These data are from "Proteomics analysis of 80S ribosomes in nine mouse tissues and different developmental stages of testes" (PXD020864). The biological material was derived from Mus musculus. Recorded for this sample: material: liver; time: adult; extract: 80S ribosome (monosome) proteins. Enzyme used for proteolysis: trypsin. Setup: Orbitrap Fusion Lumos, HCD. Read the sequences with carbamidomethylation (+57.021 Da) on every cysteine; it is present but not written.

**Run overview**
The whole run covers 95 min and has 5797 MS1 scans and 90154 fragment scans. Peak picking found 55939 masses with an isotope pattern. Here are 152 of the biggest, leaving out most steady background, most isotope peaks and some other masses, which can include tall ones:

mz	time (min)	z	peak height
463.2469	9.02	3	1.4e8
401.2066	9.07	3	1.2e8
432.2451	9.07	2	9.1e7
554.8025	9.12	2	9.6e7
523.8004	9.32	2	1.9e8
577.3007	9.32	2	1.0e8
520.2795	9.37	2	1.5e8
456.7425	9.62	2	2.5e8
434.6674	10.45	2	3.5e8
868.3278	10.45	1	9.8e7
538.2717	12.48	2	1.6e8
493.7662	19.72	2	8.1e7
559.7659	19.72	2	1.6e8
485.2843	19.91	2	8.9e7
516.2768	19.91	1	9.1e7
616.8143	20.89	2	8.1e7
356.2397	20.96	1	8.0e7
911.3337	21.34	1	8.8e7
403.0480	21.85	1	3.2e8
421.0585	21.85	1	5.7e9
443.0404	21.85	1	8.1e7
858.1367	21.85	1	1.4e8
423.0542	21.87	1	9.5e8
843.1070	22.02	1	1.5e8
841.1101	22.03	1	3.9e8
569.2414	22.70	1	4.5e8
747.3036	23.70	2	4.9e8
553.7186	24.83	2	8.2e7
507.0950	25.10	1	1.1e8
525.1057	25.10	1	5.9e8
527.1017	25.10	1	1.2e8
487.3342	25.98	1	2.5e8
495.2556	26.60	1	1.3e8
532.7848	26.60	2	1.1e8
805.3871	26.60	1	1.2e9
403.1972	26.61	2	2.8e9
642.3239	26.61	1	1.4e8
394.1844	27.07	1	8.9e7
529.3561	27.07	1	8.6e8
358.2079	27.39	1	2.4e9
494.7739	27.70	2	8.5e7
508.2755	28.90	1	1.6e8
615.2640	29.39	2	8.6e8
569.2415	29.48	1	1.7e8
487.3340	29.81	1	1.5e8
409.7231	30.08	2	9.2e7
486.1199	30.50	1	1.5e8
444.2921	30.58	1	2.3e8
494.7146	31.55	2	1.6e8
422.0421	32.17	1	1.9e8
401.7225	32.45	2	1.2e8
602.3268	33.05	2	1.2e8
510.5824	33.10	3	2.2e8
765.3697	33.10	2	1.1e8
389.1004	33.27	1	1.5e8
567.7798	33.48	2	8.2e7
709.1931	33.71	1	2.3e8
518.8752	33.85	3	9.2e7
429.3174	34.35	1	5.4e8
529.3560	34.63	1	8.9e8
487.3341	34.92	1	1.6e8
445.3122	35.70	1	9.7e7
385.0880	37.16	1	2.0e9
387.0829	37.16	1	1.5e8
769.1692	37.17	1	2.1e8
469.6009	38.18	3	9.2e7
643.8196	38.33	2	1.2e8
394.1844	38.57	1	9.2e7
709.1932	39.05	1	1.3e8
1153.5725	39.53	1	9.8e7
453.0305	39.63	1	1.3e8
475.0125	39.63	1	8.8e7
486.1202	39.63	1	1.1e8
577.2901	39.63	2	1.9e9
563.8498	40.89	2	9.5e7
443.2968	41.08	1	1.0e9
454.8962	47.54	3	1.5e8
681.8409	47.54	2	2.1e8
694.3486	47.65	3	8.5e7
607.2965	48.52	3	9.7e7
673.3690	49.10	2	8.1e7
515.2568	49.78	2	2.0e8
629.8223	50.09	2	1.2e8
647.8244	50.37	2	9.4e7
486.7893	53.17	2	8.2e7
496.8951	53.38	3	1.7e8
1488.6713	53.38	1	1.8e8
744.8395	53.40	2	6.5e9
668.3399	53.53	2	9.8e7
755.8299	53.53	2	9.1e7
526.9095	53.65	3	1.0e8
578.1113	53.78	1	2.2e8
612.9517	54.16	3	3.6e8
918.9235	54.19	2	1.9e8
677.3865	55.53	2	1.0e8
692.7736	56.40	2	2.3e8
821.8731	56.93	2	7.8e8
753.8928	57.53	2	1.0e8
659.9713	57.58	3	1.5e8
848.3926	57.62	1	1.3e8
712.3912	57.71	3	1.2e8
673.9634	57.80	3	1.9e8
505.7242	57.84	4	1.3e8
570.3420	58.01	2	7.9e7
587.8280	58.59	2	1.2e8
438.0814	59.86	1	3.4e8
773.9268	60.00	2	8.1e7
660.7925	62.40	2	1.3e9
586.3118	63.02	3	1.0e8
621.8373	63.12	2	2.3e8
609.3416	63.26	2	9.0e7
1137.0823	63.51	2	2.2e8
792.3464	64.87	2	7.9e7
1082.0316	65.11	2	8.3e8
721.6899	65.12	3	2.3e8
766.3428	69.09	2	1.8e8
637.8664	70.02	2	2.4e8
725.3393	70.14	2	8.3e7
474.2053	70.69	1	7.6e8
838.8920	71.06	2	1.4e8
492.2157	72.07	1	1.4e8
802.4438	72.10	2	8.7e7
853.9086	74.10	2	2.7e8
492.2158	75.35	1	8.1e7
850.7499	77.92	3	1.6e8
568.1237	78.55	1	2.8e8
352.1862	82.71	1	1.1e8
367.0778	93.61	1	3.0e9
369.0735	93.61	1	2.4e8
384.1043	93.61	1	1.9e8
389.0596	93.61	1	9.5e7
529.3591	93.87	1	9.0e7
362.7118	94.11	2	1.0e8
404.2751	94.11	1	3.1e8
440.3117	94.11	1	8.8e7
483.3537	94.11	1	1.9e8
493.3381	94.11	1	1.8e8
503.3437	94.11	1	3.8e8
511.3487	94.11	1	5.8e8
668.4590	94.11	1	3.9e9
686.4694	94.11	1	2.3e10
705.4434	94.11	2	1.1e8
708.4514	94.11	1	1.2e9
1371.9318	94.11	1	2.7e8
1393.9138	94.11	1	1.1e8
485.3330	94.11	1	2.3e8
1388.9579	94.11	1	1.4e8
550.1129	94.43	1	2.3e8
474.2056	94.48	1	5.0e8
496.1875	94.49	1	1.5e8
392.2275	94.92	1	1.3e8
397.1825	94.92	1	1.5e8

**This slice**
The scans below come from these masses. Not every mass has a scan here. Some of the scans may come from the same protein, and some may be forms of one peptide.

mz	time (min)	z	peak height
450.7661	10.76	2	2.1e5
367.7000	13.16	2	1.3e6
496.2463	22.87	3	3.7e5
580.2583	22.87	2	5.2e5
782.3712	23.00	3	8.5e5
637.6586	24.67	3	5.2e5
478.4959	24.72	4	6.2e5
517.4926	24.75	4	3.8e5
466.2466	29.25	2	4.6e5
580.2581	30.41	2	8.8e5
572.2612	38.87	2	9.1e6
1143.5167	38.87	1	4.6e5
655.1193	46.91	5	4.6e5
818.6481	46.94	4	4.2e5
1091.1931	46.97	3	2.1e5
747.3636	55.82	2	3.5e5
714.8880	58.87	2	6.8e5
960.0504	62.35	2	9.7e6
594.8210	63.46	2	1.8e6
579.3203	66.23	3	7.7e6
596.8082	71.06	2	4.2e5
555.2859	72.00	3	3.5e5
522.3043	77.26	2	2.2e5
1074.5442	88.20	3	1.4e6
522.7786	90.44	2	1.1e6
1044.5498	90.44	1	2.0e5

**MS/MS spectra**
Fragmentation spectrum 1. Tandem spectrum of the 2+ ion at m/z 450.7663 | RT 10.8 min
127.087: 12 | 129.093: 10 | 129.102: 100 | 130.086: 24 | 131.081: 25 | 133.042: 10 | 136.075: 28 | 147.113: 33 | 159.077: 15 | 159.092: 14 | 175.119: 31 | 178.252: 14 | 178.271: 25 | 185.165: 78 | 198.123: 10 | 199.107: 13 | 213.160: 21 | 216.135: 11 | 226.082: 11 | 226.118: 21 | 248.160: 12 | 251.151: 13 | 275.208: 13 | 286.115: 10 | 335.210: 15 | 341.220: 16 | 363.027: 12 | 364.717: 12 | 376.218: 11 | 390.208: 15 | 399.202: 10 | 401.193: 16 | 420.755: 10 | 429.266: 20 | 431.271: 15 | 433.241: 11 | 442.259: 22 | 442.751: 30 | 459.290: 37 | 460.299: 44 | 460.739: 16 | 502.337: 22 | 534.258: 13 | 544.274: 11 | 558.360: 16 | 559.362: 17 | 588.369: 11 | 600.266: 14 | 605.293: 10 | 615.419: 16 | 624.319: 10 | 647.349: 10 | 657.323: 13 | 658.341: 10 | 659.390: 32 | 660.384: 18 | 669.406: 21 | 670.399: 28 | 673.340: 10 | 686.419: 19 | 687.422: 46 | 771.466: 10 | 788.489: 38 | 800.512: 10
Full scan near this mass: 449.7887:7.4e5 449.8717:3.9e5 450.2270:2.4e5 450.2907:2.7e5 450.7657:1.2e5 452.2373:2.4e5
Fragment ions: [(129.102, "y1-H2O"), (130.086, "y1-NH3"), (147.113, "y1"), (275.208, "y2"), (286.115, "b2"), (399.202, "b3"), (502.337, "y4"), (615.419, "y5")]
Peptide matches:
- [+43.0058]-NQLVQKK, 0.35

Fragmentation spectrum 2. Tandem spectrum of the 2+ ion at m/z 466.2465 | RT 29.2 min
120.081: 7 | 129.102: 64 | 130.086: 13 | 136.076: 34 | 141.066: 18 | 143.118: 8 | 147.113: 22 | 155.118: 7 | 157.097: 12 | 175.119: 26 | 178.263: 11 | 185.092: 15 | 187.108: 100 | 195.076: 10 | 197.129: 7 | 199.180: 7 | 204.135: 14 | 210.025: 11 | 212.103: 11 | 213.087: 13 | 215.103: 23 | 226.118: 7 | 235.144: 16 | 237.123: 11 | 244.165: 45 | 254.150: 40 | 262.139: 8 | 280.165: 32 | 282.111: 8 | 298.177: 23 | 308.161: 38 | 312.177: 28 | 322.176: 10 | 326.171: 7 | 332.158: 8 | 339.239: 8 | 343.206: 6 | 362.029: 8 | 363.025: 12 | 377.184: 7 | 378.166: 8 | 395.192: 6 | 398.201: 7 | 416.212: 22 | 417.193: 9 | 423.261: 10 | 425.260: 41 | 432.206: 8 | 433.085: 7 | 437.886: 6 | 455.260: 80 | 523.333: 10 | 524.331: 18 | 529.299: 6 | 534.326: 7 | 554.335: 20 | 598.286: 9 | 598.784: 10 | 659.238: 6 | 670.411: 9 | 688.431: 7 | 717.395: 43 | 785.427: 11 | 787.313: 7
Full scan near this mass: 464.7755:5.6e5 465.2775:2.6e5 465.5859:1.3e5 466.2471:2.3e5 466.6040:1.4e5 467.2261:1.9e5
Fragment ions: [(129.102, "y1-H2O"), (130.086, "y1-NH3"), (136.076, "Imm-Y"), (147.113, "y1"), (187.108, "a2"), (215.103, "b2"), (244.165, "y2"), (378.166, "b3"), (455.260, "y4"), (554.335, "y5"), (717.395, "y6")]
Peptide matches:
- DVYVPNPK, 0.98

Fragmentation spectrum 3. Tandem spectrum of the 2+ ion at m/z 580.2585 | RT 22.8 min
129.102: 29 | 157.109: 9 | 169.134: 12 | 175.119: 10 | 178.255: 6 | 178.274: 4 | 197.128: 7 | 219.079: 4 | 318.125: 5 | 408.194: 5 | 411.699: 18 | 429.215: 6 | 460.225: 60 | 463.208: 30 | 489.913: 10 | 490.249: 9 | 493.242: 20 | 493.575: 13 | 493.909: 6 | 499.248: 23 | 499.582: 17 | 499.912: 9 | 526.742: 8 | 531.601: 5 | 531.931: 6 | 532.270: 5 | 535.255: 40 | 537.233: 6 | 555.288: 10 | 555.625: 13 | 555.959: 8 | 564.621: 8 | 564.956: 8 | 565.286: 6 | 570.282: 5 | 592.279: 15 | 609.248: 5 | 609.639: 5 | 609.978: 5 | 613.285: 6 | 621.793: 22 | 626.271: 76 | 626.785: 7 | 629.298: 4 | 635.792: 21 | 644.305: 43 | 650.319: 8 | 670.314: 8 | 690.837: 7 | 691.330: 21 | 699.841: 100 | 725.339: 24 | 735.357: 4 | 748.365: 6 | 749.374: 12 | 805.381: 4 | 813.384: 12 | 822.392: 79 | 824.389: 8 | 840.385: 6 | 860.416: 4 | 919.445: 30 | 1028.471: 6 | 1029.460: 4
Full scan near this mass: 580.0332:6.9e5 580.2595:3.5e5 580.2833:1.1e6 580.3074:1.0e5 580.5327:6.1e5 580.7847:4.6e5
Fragment ions: [(129.102, "y1-H2O"), (219.079, "b2"), (408.194, "y3"), (537.233, "y4"), (650.319, "y5"), (813.384, "y6"), (1028.471, "y8")]
Peptide matches:
- MSQYLENM[+15.9949]K, 0.90
Further peaks fit a co-eluting peptide: RPMGQMRPDNSKPPVYGACR, charge 4, m/z 580.03; its peaks: y1 175.119, y4 463.208, b5 570.282, y5 626.271, y6 725.339, y7 822.392, y8 919.445

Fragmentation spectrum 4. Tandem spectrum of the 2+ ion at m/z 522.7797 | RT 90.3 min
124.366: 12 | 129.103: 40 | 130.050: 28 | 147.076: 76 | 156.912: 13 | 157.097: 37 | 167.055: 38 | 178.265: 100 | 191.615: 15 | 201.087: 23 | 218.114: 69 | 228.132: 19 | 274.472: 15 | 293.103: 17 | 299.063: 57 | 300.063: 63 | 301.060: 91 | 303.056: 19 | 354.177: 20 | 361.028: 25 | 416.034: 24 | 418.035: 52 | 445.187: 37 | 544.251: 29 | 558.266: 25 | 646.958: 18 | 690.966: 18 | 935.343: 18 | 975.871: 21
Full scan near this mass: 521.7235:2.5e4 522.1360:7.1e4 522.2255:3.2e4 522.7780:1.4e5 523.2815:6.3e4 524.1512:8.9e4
Fragment ions: [(129.103, "a1"), (130.050, "y1-NH3"), (147.076, "y1"), (157.097, "b1"), (201.087, "y2-NH3"), (218.114, "y2"), (228.132, "b2"), (445.187, "b4"), (544.251, "b5")]
Peptide matches:
- [+43.0058]-LACGVIGIAQ, 0.90

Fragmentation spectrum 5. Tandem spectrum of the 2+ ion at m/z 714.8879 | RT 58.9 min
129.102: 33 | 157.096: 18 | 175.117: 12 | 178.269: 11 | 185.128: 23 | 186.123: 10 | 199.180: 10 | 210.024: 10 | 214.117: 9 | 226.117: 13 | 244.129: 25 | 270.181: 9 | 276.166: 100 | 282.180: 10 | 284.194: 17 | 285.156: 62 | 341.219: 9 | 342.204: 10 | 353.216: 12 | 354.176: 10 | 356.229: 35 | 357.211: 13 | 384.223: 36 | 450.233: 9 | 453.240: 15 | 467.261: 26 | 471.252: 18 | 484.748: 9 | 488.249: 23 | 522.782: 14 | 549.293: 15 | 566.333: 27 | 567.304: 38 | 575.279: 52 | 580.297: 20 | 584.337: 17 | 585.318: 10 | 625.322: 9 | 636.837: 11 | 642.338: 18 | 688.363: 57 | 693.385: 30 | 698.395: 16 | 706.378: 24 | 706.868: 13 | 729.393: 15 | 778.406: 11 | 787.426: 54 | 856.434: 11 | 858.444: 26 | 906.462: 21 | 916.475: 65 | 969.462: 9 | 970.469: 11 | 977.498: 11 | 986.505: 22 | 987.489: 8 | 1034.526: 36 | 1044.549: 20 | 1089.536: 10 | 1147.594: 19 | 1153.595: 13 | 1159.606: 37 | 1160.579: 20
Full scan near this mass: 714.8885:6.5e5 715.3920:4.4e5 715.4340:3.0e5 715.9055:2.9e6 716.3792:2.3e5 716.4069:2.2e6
Fragment ions: [(129.102, "a1"), (157.096, "b1"), (175.117, "y1"), (244.129, "int DK"), (270.181, "b2"), (276.166, "y2"), (357.211, "a3"), (450.233, "y8-NH3++"), (488.249, "y4"), (522.782, "y9++"), (575.279, "y5"), (580.297, "y10++"), (625.322, "b5-NH3"), (636.837, "y11++"), (642.338, "b5"), (688.363, "y6"), (706.378, "prec-NH3++"), (787.426, "y7"), (916.475, "y8"), (1044.549, "y9"), (1153.595, "b10"), (1159.606, "y10")]
Peptide matches:
- [+43.0058]-LIDKEVISPDTR, 0.85

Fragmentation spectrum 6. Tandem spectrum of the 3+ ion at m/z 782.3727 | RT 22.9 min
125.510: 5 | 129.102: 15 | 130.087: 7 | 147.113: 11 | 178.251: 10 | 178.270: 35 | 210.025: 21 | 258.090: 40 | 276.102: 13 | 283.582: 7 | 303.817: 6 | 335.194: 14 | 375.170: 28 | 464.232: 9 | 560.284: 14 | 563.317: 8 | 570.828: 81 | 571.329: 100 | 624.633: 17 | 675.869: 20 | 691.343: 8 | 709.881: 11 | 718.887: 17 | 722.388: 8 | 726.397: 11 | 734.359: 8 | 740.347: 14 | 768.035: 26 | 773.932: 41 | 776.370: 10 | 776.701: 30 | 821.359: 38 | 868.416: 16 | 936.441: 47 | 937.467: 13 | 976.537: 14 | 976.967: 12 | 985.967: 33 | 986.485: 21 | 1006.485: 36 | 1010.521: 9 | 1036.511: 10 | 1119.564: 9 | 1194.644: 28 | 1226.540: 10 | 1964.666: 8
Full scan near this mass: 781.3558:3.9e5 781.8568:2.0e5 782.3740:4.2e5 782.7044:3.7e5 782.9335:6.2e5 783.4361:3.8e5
Fragment ions: [(129.102, "y1-H2O"), (130.087, "y1-NH3"), (147.113, "y1"), (258.090, "b2-H2O"), (276.102, "b2"), (335.194, "y3"), (375.170, "b3"), (464.232, "y4"), (560.284, "y11++"), (734.359, "y20+++"), (740.347, "b6"), (776.370, "prec-H2O+++"), (776.701, "prec-NH3+++"), (821.359, "y8"), (868.416, "b16-NH3++"), (936.441, "y17++"), (976.967, "y18-H2O++"), (985.967, "y18++"), (1006.485, "y10"), (1119.564, "y11"), (1226.540, "b10")]
Peptide matches:
- [+43.0058]-TMVVHEKQDDLGKGGNEESTK, 0.90

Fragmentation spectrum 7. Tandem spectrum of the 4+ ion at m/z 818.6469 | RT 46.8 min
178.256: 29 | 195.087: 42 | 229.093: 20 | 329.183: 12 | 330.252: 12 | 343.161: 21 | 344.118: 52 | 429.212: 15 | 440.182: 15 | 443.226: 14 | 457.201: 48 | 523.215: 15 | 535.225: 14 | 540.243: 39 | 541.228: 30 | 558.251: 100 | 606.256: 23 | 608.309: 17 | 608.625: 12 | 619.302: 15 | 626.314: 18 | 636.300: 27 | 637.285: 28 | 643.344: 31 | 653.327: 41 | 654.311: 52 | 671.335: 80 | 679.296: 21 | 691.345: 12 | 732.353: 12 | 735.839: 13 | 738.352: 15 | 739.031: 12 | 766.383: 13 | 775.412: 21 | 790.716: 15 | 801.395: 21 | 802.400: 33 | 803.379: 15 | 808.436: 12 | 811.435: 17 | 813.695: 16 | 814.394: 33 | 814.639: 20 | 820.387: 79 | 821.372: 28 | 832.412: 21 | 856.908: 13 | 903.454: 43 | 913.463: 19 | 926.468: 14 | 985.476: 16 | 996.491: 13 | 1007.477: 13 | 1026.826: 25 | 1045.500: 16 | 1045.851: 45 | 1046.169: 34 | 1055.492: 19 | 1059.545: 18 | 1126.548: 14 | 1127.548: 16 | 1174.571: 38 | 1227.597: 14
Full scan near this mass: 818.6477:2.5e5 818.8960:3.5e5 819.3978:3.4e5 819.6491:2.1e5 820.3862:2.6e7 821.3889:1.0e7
Fragment ions: [(195.087, "b2"), (329.183, "int VTAG"), (343.161, "int GDLG"), (443.226, "y8-H2O++"), (535.225, "b6"), (619.302, "y5"), (671.335, "y13-H2O++"), (679.296, "b13++"), (735.839, "b14++"), (738.352, "b22+++"), (766.383, "y15++"), (814.394, "prec-NH3++++"), (814.639, "prec-NH3++++ iso1"), (821.372, "b16++"), (832.412, "y7"), (903.454, "y8"), (1007.477, "y29+++"), (1045.500, "y31+++"), (1059.545, "y10"), (1174.571, "y11")]
Peptide matches:
- HGGPADEERHVGDLGNVTAGKDGVANVSIEDR, 0.90

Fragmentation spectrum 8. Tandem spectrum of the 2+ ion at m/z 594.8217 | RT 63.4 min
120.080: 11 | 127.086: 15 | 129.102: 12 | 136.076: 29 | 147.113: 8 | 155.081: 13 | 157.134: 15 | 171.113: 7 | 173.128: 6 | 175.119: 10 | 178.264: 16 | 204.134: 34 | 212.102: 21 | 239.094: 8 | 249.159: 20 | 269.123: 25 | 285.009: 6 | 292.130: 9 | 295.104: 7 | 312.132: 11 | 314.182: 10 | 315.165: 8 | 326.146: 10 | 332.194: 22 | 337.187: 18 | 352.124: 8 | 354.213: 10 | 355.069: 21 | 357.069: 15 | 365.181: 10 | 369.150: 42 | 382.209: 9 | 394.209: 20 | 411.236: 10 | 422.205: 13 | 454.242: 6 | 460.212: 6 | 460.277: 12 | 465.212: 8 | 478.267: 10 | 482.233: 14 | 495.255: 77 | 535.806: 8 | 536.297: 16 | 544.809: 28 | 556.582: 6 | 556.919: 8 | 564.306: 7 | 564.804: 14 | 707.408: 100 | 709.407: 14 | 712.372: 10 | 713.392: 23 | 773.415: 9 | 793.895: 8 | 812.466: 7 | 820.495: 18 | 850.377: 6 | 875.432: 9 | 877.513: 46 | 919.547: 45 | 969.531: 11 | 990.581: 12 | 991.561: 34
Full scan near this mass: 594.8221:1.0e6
Fragment ions: [(129.102, "y1-H2O"), (136.076, "Imm-Y"), (147.113, "y1"), (171.113, "int GL"), (204.134, "y2"), (212.102, "int PN"), (269.123, "int PNG"), (292.130, "int YQ"), (295.104, "b3-NH3"), (312.132, "b3"), (314.182, "y3-H2O"), (315.165, "y3-NH3"), (332.194, "y3"), (352.124, "b4-NH3"), (354.213, "y6++"), (369.150, "b4"), (382.209, "int PNGL"), (454.242, "a5"), (465.212, "b5-NH3"), (482.233, "b5"), (495.255, "y4"), (536.297, "y10-NH3++"), (544.809, "y10++"), (707.408, "y6"), (820.495, "y7"), (877.513, "y8"), (991.561, "y9")]
Peptide matches:
- [+43.0058]-GPNGLLVYQGK, 0.85

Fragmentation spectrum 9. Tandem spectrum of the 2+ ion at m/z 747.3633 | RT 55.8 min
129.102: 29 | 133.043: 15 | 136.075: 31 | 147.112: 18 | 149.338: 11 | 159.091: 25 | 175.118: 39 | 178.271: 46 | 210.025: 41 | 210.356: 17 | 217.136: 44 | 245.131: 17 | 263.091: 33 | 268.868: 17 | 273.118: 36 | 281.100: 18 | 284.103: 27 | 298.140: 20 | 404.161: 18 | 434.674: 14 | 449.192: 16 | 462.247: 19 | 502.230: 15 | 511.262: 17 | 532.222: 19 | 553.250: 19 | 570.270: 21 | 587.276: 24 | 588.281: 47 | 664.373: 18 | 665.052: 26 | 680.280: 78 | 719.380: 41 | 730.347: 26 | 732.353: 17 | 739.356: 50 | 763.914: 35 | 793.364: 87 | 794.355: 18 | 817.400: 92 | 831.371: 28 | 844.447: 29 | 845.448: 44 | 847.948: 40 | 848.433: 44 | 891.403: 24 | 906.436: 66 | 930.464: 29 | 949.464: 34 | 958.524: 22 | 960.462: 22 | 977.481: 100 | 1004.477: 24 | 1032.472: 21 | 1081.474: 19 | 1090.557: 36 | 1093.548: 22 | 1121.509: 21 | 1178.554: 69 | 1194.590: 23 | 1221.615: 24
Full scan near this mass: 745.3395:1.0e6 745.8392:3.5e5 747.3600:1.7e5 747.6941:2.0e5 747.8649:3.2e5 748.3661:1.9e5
Fragment ions: [(133.043, "Imm-C(cam)"), (175.118, "y1"), (273.118, "b3"), (404.161, "b4"), (449.192, "y4"), (570.270, "b6-H2O"), (588.281, "b6"), (680.280, "y7"), (793.364, "y8"), (906.436, "y9"), (960.462, "y10-NH3"), (977.481, "y10"), (1090.557, "y11"), (1221.615, "y12")]
Peptide matches:
- SGQMLAIIGSSGCGR, 0.99

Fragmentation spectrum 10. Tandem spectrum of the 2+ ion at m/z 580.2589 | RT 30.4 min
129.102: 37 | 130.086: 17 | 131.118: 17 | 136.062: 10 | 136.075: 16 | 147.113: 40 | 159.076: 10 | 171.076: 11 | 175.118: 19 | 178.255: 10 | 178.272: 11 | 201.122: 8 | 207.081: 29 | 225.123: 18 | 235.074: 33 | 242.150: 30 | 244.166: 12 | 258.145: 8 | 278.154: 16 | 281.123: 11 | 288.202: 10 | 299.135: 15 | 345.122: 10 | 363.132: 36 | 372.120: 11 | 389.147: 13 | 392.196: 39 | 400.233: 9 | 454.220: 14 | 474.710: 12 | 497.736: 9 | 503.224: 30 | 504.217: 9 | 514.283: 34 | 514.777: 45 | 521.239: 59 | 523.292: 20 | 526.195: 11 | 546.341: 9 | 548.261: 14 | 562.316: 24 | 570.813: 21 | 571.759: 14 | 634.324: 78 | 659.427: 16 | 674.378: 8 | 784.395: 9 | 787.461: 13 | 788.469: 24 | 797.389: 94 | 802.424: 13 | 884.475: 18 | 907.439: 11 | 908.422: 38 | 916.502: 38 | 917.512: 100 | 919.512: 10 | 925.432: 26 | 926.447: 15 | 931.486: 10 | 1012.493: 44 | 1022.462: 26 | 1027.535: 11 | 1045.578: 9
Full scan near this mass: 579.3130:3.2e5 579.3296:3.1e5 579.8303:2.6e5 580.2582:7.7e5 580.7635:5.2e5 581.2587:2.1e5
Fragment ions: [(129.102, "y1-H2O"), (130.086, "y1-NH3"), (136.075, "Imm-Y"), (147.113, "y1"), (171.076, "b2-CH4SO"), (207.081, "a2"), (235.074, "b2"), (278.154, "y2"), (299.135, "b3-CH4SO"), (345.122, "b3-H2O"), (363.132, "b3"), (392.196, "y3"), (454.220, "y7-H2O++"), (497.736, "y8-H2O++"), (503.224, "y4-H2O"), (504.217, "y4-NH3"), (521.239, "y4"), (526.195, "b4"), (548.261, "prec-CH4SO++"), (634.324, "y5"), (797.389, "y6"), (907.439, "y7-H2O"), (908.422, "y7-NH3")]
Peptide matches:
- M[+15.9949]SQYLENMK, 0.99

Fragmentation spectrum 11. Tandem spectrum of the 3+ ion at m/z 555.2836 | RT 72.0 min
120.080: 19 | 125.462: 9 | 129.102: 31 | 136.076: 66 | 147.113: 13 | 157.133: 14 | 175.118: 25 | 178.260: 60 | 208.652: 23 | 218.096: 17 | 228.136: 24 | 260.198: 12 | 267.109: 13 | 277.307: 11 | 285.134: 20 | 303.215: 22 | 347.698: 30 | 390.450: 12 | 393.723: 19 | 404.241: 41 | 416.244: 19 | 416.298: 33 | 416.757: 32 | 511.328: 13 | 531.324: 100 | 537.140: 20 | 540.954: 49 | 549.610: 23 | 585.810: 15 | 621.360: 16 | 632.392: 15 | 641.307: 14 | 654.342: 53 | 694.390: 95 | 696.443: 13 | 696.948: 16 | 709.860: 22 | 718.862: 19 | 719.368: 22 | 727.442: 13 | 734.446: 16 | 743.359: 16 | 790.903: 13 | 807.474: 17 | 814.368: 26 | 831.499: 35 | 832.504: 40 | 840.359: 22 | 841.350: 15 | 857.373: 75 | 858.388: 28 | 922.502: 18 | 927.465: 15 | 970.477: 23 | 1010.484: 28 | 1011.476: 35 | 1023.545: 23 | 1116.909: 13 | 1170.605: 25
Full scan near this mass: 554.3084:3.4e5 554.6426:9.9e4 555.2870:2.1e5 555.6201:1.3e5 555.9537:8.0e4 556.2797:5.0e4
Fragment ions: [(120.080, "Imm-F"), (136.076, "Imm-Y"), (175.118, "y1"), (208.652, "y3++"), (228.136, "b2"), (267.109, "int EH"), (285.134, "int HF"), (303.215, "y2"), (347.698, "y5++"), (404.241, "y6++"), (416.298, "y3"), (531.324, "y4"), (549.610, "prec-NH3+++"), (585.810, "y9++"), (641.307, "b5"), (654.342, "y10++"), (694.390, "y5"), (709.860, "y11-H2O++"), (718.862, "y11++"), (719.368, "y11++ iso1"), (807.474, "y6"), (857.373, "b7"), (922.502, "y7"), (970.477, "b8"), (1023.545, "y8"), (1170.605, "y9")]
Peptide matches:
- [+43.0058]-ALEHFTDLYDIKR, 0.85

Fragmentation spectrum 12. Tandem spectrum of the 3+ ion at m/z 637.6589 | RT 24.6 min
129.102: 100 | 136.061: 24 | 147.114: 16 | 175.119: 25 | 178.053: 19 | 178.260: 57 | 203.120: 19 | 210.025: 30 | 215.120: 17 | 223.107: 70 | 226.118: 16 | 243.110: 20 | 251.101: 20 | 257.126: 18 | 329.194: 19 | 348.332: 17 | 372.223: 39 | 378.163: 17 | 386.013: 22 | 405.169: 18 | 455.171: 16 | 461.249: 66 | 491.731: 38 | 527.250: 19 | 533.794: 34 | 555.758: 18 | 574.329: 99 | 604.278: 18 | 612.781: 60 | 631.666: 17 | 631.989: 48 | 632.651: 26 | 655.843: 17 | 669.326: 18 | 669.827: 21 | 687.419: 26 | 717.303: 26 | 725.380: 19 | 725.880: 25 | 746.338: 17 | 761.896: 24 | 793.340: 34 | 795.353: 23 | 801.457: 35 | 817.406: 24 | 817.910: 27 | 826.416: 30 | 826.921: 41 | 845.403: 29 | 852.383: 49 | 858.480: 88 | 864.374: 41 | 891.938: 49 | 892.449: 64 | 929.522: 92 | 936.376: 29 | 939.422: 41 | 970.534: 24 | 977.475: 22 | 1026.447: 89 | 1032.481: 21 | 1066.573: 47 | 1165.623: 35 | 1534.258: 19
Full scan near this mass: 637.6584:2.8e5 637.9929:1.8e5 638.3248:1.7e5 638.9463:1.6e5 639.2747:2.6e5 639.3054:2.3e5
Fragment ions: [(175.119, "y1"), (243.110, "int AGN"), (455.171, "int MEGH"), (461.249, "y4"), (491.731, "b8++"), (527.250, "b9++"), (533.794, "y10++"), (555.758, "b10++"), (574.329, "y5"), (612.781, "b11++"), (631.989, "prec-NH3+++"), (655.843, "y12-H2O++"), (669.326, "b12++"), (669.827, "b12++ iso1"), (687.419, "y6"), (746.338, "b6"), (761.896, "y14++"), (801.457, "y7"), (817.406, "y15-H2O++"), (817.910, "y15-NH3++"), (826.416, "y15++"), (826.921, "y15++ iso1"), (845.403, "b7"), (858.480, "y8"), (891.938, "y16++"), (929.522, "y9"), (1066.573, "y10")]
Peptide matches:
- KMEGHYVHAGNILGTQR, 0.99

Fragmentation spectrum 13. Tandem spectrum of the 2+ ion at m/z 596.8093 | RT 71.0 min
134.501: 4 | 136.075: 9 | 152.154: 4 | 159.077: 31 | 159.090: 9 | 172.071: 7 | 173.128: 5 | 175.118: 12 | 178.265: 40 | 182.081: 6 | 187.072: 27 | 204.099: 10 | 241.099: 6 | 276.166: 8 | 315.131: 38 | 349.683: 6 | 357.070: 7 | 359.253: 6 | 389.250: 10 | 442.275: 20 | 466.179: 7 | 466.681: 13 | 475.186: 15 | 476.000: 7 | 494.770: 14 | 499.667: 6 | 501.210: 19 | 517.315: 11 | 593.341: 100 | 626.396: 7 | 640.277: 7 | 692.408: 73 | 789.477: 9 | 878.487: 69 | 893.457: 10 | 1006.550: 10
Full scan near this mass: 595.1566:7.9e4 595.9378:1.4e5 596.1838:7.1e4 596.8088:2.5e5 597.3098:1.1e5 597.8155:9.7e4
Fragment ions: [(159.077, "a2"), (159.090, "Imm-W"), (175.118, "y1"), (187.072, "b2"), (276.166, "y2"), (315.131, "b3"), (389.250, "y3"), (494.770, "y8-H2O++"), (501.210, "b4"), (593.341, "y5"), (640.277, "b6-NH3"), (692.408, "y6"), (878.487, "y7"), (1006.550, "y8")]
Peptide matches:
- DAQWVGFITR, 0.99

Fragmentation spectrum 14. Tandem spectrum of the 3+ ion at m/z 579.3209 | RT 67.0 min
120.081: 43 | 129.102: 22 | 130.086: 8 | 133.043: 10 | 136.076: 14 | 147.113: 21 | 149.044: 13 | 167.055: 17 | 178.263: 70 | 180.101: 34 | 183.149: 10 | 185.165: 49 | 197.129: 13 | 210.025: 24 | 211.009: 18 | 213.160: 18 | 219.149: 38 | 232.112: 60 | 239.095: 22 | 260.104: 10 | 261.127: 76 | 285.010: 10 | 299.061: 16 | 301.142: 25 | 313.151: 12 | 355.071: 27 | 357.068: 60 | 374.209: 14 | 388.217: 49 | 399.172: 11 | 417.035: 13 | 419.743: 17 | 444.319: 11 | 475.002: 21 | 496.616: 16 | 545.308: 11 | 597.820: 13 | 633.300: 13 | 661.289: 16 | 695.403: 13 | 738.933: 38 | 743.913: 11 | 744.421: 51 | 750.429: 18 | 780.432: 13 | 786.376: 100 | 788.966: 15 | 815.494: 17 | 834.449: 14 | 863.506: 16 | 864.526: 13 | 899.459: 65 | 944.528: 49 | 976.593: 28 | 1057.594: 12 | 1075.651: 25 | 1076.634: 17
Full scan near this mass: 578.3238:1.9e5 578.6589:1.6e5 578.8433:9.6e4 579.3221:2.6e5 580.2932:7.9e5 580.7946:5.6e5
Fragment ions: [(120.081, "Imm-F"), (129.102, "y1-H2O"), (130.086, "y1-NH3"), (133.043, "a1"), (147.113, "y1"), (232.112, "a2"), (260.104, "b2"), (633.300, "a6"), (661.289, "b6"), (695.403, "y12++"), (738.933, "y13++"), (750.429, "y6"), (863.506, "y7"), (976.593, "y8"), (1075.651, "y9")]
Peptide matches:
- CVSSNIVLLTQAFRK, 0.99
Further peaks fit a co-eluting peptide: IM[+15.9949]LPWDPSGK, charge 2, m/z 580.29; its peaks: b2 261.127, b3 374.209, y4 388.217, y7 786.376, y8 899.459

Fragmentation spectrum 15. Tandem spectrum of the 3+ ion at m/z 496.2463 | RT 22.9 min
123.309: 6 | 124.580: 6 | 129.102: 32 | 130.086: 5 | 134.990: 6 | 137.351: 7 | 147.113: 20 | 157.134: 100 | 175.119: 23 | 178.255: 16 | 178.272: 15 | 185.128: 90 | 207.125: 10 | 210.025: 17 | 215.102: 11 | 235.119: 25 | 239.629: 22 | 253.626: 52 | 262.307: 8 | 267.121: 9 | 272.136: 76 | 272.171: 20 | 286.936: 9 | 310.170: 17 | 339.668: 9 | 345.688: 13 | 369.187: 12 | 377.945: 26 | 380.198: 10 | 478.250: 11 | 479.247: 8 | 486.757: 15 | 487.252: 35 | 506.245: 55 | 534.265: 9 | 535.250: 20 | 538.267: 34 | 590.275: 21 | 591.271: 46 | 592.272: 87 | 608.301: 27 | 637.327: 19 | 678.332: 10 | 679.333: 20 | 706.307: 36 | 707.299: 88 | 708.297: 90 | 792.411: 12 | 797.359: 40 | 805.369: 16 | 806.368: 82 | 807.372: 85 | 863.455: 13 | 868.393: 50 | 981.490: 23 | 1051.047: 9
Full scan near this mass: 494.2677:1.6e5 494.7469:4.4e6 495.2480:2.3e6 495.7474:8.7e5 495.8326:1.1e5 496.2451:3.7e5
Fragment ions: [(175.119, "y1"), (253.626, "b4++"), (272.136, "b2"), (310.170, "b5++"), (345.688, "b6++"), (369.187, "b3"), (478.250, "a4"), (506.245, "b4"), (538.267, "y4"), (608.301, "y10++"), (637.327, "y5"), (797.359, "y6"), (868.393, "y7"), (981.490, "y8")]
Peptide matches:
- RDPHLACVAYER, 0.99

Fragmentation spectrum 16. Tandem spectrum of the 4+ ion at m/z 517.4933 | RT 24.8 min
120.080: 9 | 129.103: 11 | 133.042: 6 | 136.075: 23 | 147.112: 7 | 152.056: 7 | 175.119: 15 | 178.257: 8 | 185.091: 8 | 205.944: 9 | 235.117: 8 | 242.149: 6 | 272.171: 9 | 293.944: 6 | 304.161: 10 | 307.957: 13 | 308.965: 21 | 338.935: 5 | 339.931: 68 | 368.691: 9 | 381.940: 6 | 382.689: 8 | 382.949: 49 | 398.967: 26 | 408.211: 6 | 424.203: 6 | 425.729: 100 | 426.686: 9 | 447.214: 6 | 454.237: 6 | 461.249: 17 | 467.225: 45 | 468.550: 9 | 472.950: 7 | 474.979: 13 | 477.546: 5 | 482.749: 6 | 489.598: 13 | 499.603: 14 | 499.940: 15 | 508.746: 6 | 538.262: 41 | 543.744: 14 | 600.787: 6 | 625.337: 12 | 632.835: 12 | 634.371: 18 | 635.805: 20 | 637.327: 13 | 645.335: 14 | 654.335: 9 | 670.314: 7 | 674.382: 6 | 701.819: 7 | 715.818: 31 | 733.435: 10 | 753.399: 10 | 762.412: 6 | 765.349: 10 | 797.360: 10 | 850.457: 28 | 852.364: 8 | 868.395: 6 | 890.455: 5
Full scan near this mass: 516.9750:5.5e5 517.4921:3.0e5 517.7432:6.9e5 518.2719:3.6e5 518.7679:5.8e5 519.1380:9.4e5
Relative to scan 15, this peptide measures about 580.23 Da heavier. The peaks in common include that scan's y1, y4, y5, y6 and y7. Shifted by that mass, divided by the ion's charge: scan 15's b2 to 852.364 (b6 here), b4++ to 543.744 (b8++ here), b6++ to 635.805 (b10++ here).
Fragment ions: [(133.042, "Imm-C(cam)"), (136.075, "Imm-Y"), (175.119, "y1"), (304.161, "y2"), (424.203, "b10+++"), (426.686, "b6++"), (467.225, "y3"), (477.546, "b11+++"), (538.262, "y4"), (543.744, "b8++"), (635.805, "b10++"), (637.327, "y5"), (715.818, "b11++"), (765.349, "b12++"), (797.360, "y6"), (852.364, "b6"), (868.395, "y7")]
Peptide matches:
- YCEKRDPHLACVAYER, 0.99

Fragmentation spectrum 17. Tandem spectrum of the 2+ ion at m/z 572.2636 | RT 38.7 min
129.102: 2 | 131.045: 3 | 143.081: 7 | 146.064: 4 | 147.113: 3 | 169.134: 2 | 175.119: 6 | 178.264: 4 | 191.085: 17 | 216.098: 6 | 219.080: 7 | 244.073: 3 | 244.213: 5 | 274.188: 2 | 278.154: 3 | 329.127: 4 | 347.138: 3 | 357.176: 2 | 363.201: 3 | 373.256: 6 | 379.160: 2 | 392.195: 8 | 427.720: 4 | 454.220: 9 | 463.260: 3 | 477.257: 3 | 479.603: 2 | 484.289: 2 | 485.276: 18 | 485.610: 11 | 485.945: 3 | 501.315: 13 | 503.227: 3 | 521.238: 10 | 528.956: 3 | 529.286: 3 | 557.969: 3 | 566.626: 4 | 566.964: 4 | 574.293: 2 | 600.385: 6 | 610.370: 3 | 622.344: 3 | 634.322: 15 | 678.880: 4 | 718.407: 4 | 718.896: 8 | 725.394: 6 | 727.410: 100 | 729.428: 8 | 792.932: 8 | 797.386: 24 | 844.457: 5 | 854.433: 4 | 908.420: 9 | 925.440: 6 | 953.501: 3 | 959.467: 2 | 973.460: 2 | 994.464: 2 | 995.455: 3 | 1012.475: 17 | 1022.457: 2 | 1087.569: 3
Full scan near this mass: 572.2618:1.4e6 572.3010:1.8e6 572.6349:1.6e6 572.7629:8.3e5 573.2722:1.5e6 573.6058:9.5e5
Against scan 3, the neutral mass is about 15.99 Da lighter. Shared peaks include scan 3's b2. Shifted by that mass: scan 3's y3 to 392.195, y4 to 521.238, y5 to 634.322, y6 to 797.386, y8 to 1012.475.
Fragment ions: [(129.102, "y1-H2O"), (147.113, "y1"), (191.085, "a2"), (219.080, "b2"), (278.154, "y2"), (329.127, "b3-H2O"), (347.138, "b3"), (357.176, "int LEN"), (379.160, "int SQY"), (392.195, "y3"), (454.220, "y7-H2O++"), (503.227, "y4-H2O"), (521.238, "y4"), (634.322, "y5"), (797.386, "y6"), (908.420, "y7-NH3"), (925.440, "y7"), (994.464, "y8-H2O"), (995.455, "y8-NH3"), (1012.475, "y8")]
Peptide matches:
- MSQYLENMK, 0.99

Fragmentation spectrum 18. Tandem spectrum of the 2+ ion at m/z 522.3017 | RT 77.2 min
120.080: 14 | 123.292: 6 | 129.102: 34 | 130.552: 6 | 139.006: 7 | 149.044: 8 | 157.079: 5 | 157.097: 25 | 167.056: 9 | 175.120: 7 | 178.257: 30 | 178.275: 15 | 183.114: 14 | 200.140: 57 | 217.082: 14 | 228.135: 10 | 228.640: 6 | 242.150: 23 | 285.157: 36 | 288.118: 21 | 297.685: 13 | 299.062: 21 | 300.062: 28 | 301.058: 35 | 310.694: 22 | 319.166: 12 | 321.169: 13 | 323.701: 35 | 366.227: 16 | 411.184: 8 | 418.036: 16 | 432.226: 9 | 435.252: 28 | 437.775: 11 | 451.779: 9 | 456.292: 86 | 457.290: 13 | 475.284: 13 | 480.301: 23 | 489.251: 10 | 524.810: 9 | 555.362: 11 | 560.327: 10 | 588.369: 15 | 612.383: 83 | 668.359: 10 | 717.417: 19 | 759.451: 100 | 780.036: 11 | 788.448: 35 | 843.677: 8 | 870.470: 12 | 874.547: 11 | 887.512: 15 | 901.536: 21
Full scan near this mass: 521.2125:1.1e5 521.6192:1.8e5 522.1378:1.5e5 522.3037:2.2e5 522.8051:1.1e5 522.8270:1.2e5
Fragment ions: [(120.080, "Imm-F"), (129.102, "a1"), (157.097, "b1"), (175.120, "y1"), (285.157, "b2"), (432.226, "b3"), (456.292, "y4"), (489.251, "b4"), (555.362, "y5"), (612.383, "y6"), (759.451, "y7"), (887.512, "y8")]
Peptide matches:
- [+43.0058]-IQFGVPLAR, 0.90

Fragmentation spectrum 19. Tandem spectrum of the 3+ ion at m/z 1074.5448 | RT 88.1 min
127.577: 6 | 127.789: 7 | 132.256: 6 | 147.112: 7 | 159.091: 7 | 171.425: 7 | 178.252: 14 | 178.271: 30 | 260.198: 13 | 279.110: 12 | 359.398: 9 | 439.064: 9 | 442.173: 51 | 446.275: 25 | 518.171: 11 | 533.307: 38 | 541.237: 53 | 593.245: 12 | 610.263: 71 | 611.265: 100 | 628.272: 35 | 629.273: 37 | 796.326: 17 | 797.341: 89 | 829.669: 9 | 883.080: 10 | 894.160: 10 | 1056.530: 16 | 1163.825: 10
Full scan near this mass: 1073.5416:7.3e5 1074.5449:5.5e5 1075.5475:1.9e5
Fragment ions: no assignments
Peptide matches: unknown

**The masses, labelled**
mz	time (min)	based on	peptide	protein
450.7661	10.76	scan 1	[+43.0058]-NQLVQKK (only a guess)	Gcdh, if the peptide is right
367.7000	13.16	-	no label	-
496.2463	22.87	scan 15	RDPHLACVAYER	Cltc
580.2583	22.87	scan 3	MSQYLENM[+15.9949]K	Cyb5r3
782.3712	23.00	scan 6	[+43.0058]-TMVVHEKQDDLGKGGNEESTK	Sod1
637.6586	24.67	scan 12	KMEGHYVHAGNILGTQR	Mrpl27
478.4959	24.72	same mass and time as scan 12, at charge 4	KMEGHYVHAGNILGTQR	Mrpl27
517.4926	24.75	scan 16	YCEKRDPHLACVAYER	Cltc
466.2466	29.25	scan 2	DVYVPNPK	Mrpl27
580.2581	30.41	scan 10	M[+15.9949]SQYLENMK	Cyb5r3
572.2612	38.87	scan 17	MSQYLENMK	Cyb5r3
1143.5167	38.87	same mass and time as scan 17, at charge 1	MSQYLENMK	Cyb5r3
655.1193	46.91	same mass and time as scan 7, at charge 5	HGGPADEERHVGDLGNVTAGKDGVANVSIEDR	Sod1
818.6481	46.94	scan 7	HGGPADEERHVGDLGNVTAGKDGVANVSIEDR	Sod1
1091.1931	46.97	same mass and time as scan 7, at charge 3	HGGPADEERHVGDLGNVTAGKDGVANVSIEDR	Sod1
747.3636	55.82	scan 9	SGQMLAIIGSSGCGR	Abcg8
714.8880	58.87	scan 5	[+43.0058]-LIDKEVISPDTR	Cyb5r3
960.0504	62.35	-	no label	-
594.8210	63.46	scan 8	[+43.0058]-GPNGLLVYQGK	Cyb5r3
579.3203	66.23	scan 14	CVSSNIVLLTQAFRK	Gls2
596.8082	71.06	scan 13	DAQWVGFITR	Asah1
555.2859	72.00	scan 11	[+43.0058]-ALEHFTDLYDIKR	Cltc
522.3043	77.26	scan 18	[+43.0058]-IQFGVPLAR	Gcdh
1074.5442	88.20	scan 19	no label	-
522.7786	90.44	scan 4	[+43.0058]-LACGVIGIAQ	Sod1
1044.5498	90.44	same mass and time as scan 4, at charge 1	[+43.0058]-LACGVIGIAQ	Sod1

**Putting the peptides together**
- Scans 2 and 12: 2 peptides of Large ribosomal subunit protein bL27m (Mrpl27, Q99N92). These scans cover residues 55-71 and 102-109 of its 148 residues.
- Scans 3, 5, 8, 10 and 17: 3 peptides of NADH-cytochrome b5 reductase 3 (Cyb5r3, Q9DCN2). These scans cover residues 47-58, 127-135 and 144-154 of its 301 residues.
- Scans 4, 6 and 7: 3 peptides of Superoxide dismutase [Cu-Zn] (Sod1, P08228). These scans cover residues 72-103, 117-137 and 145-154 of its 154 residues.
- Scans 11, 15 and 16: 3 peptides of Clathrin heavy chain 1 (Cltc, Q68FD5). These scans cover residues 626-638 and 908-923 of its 1675 residues.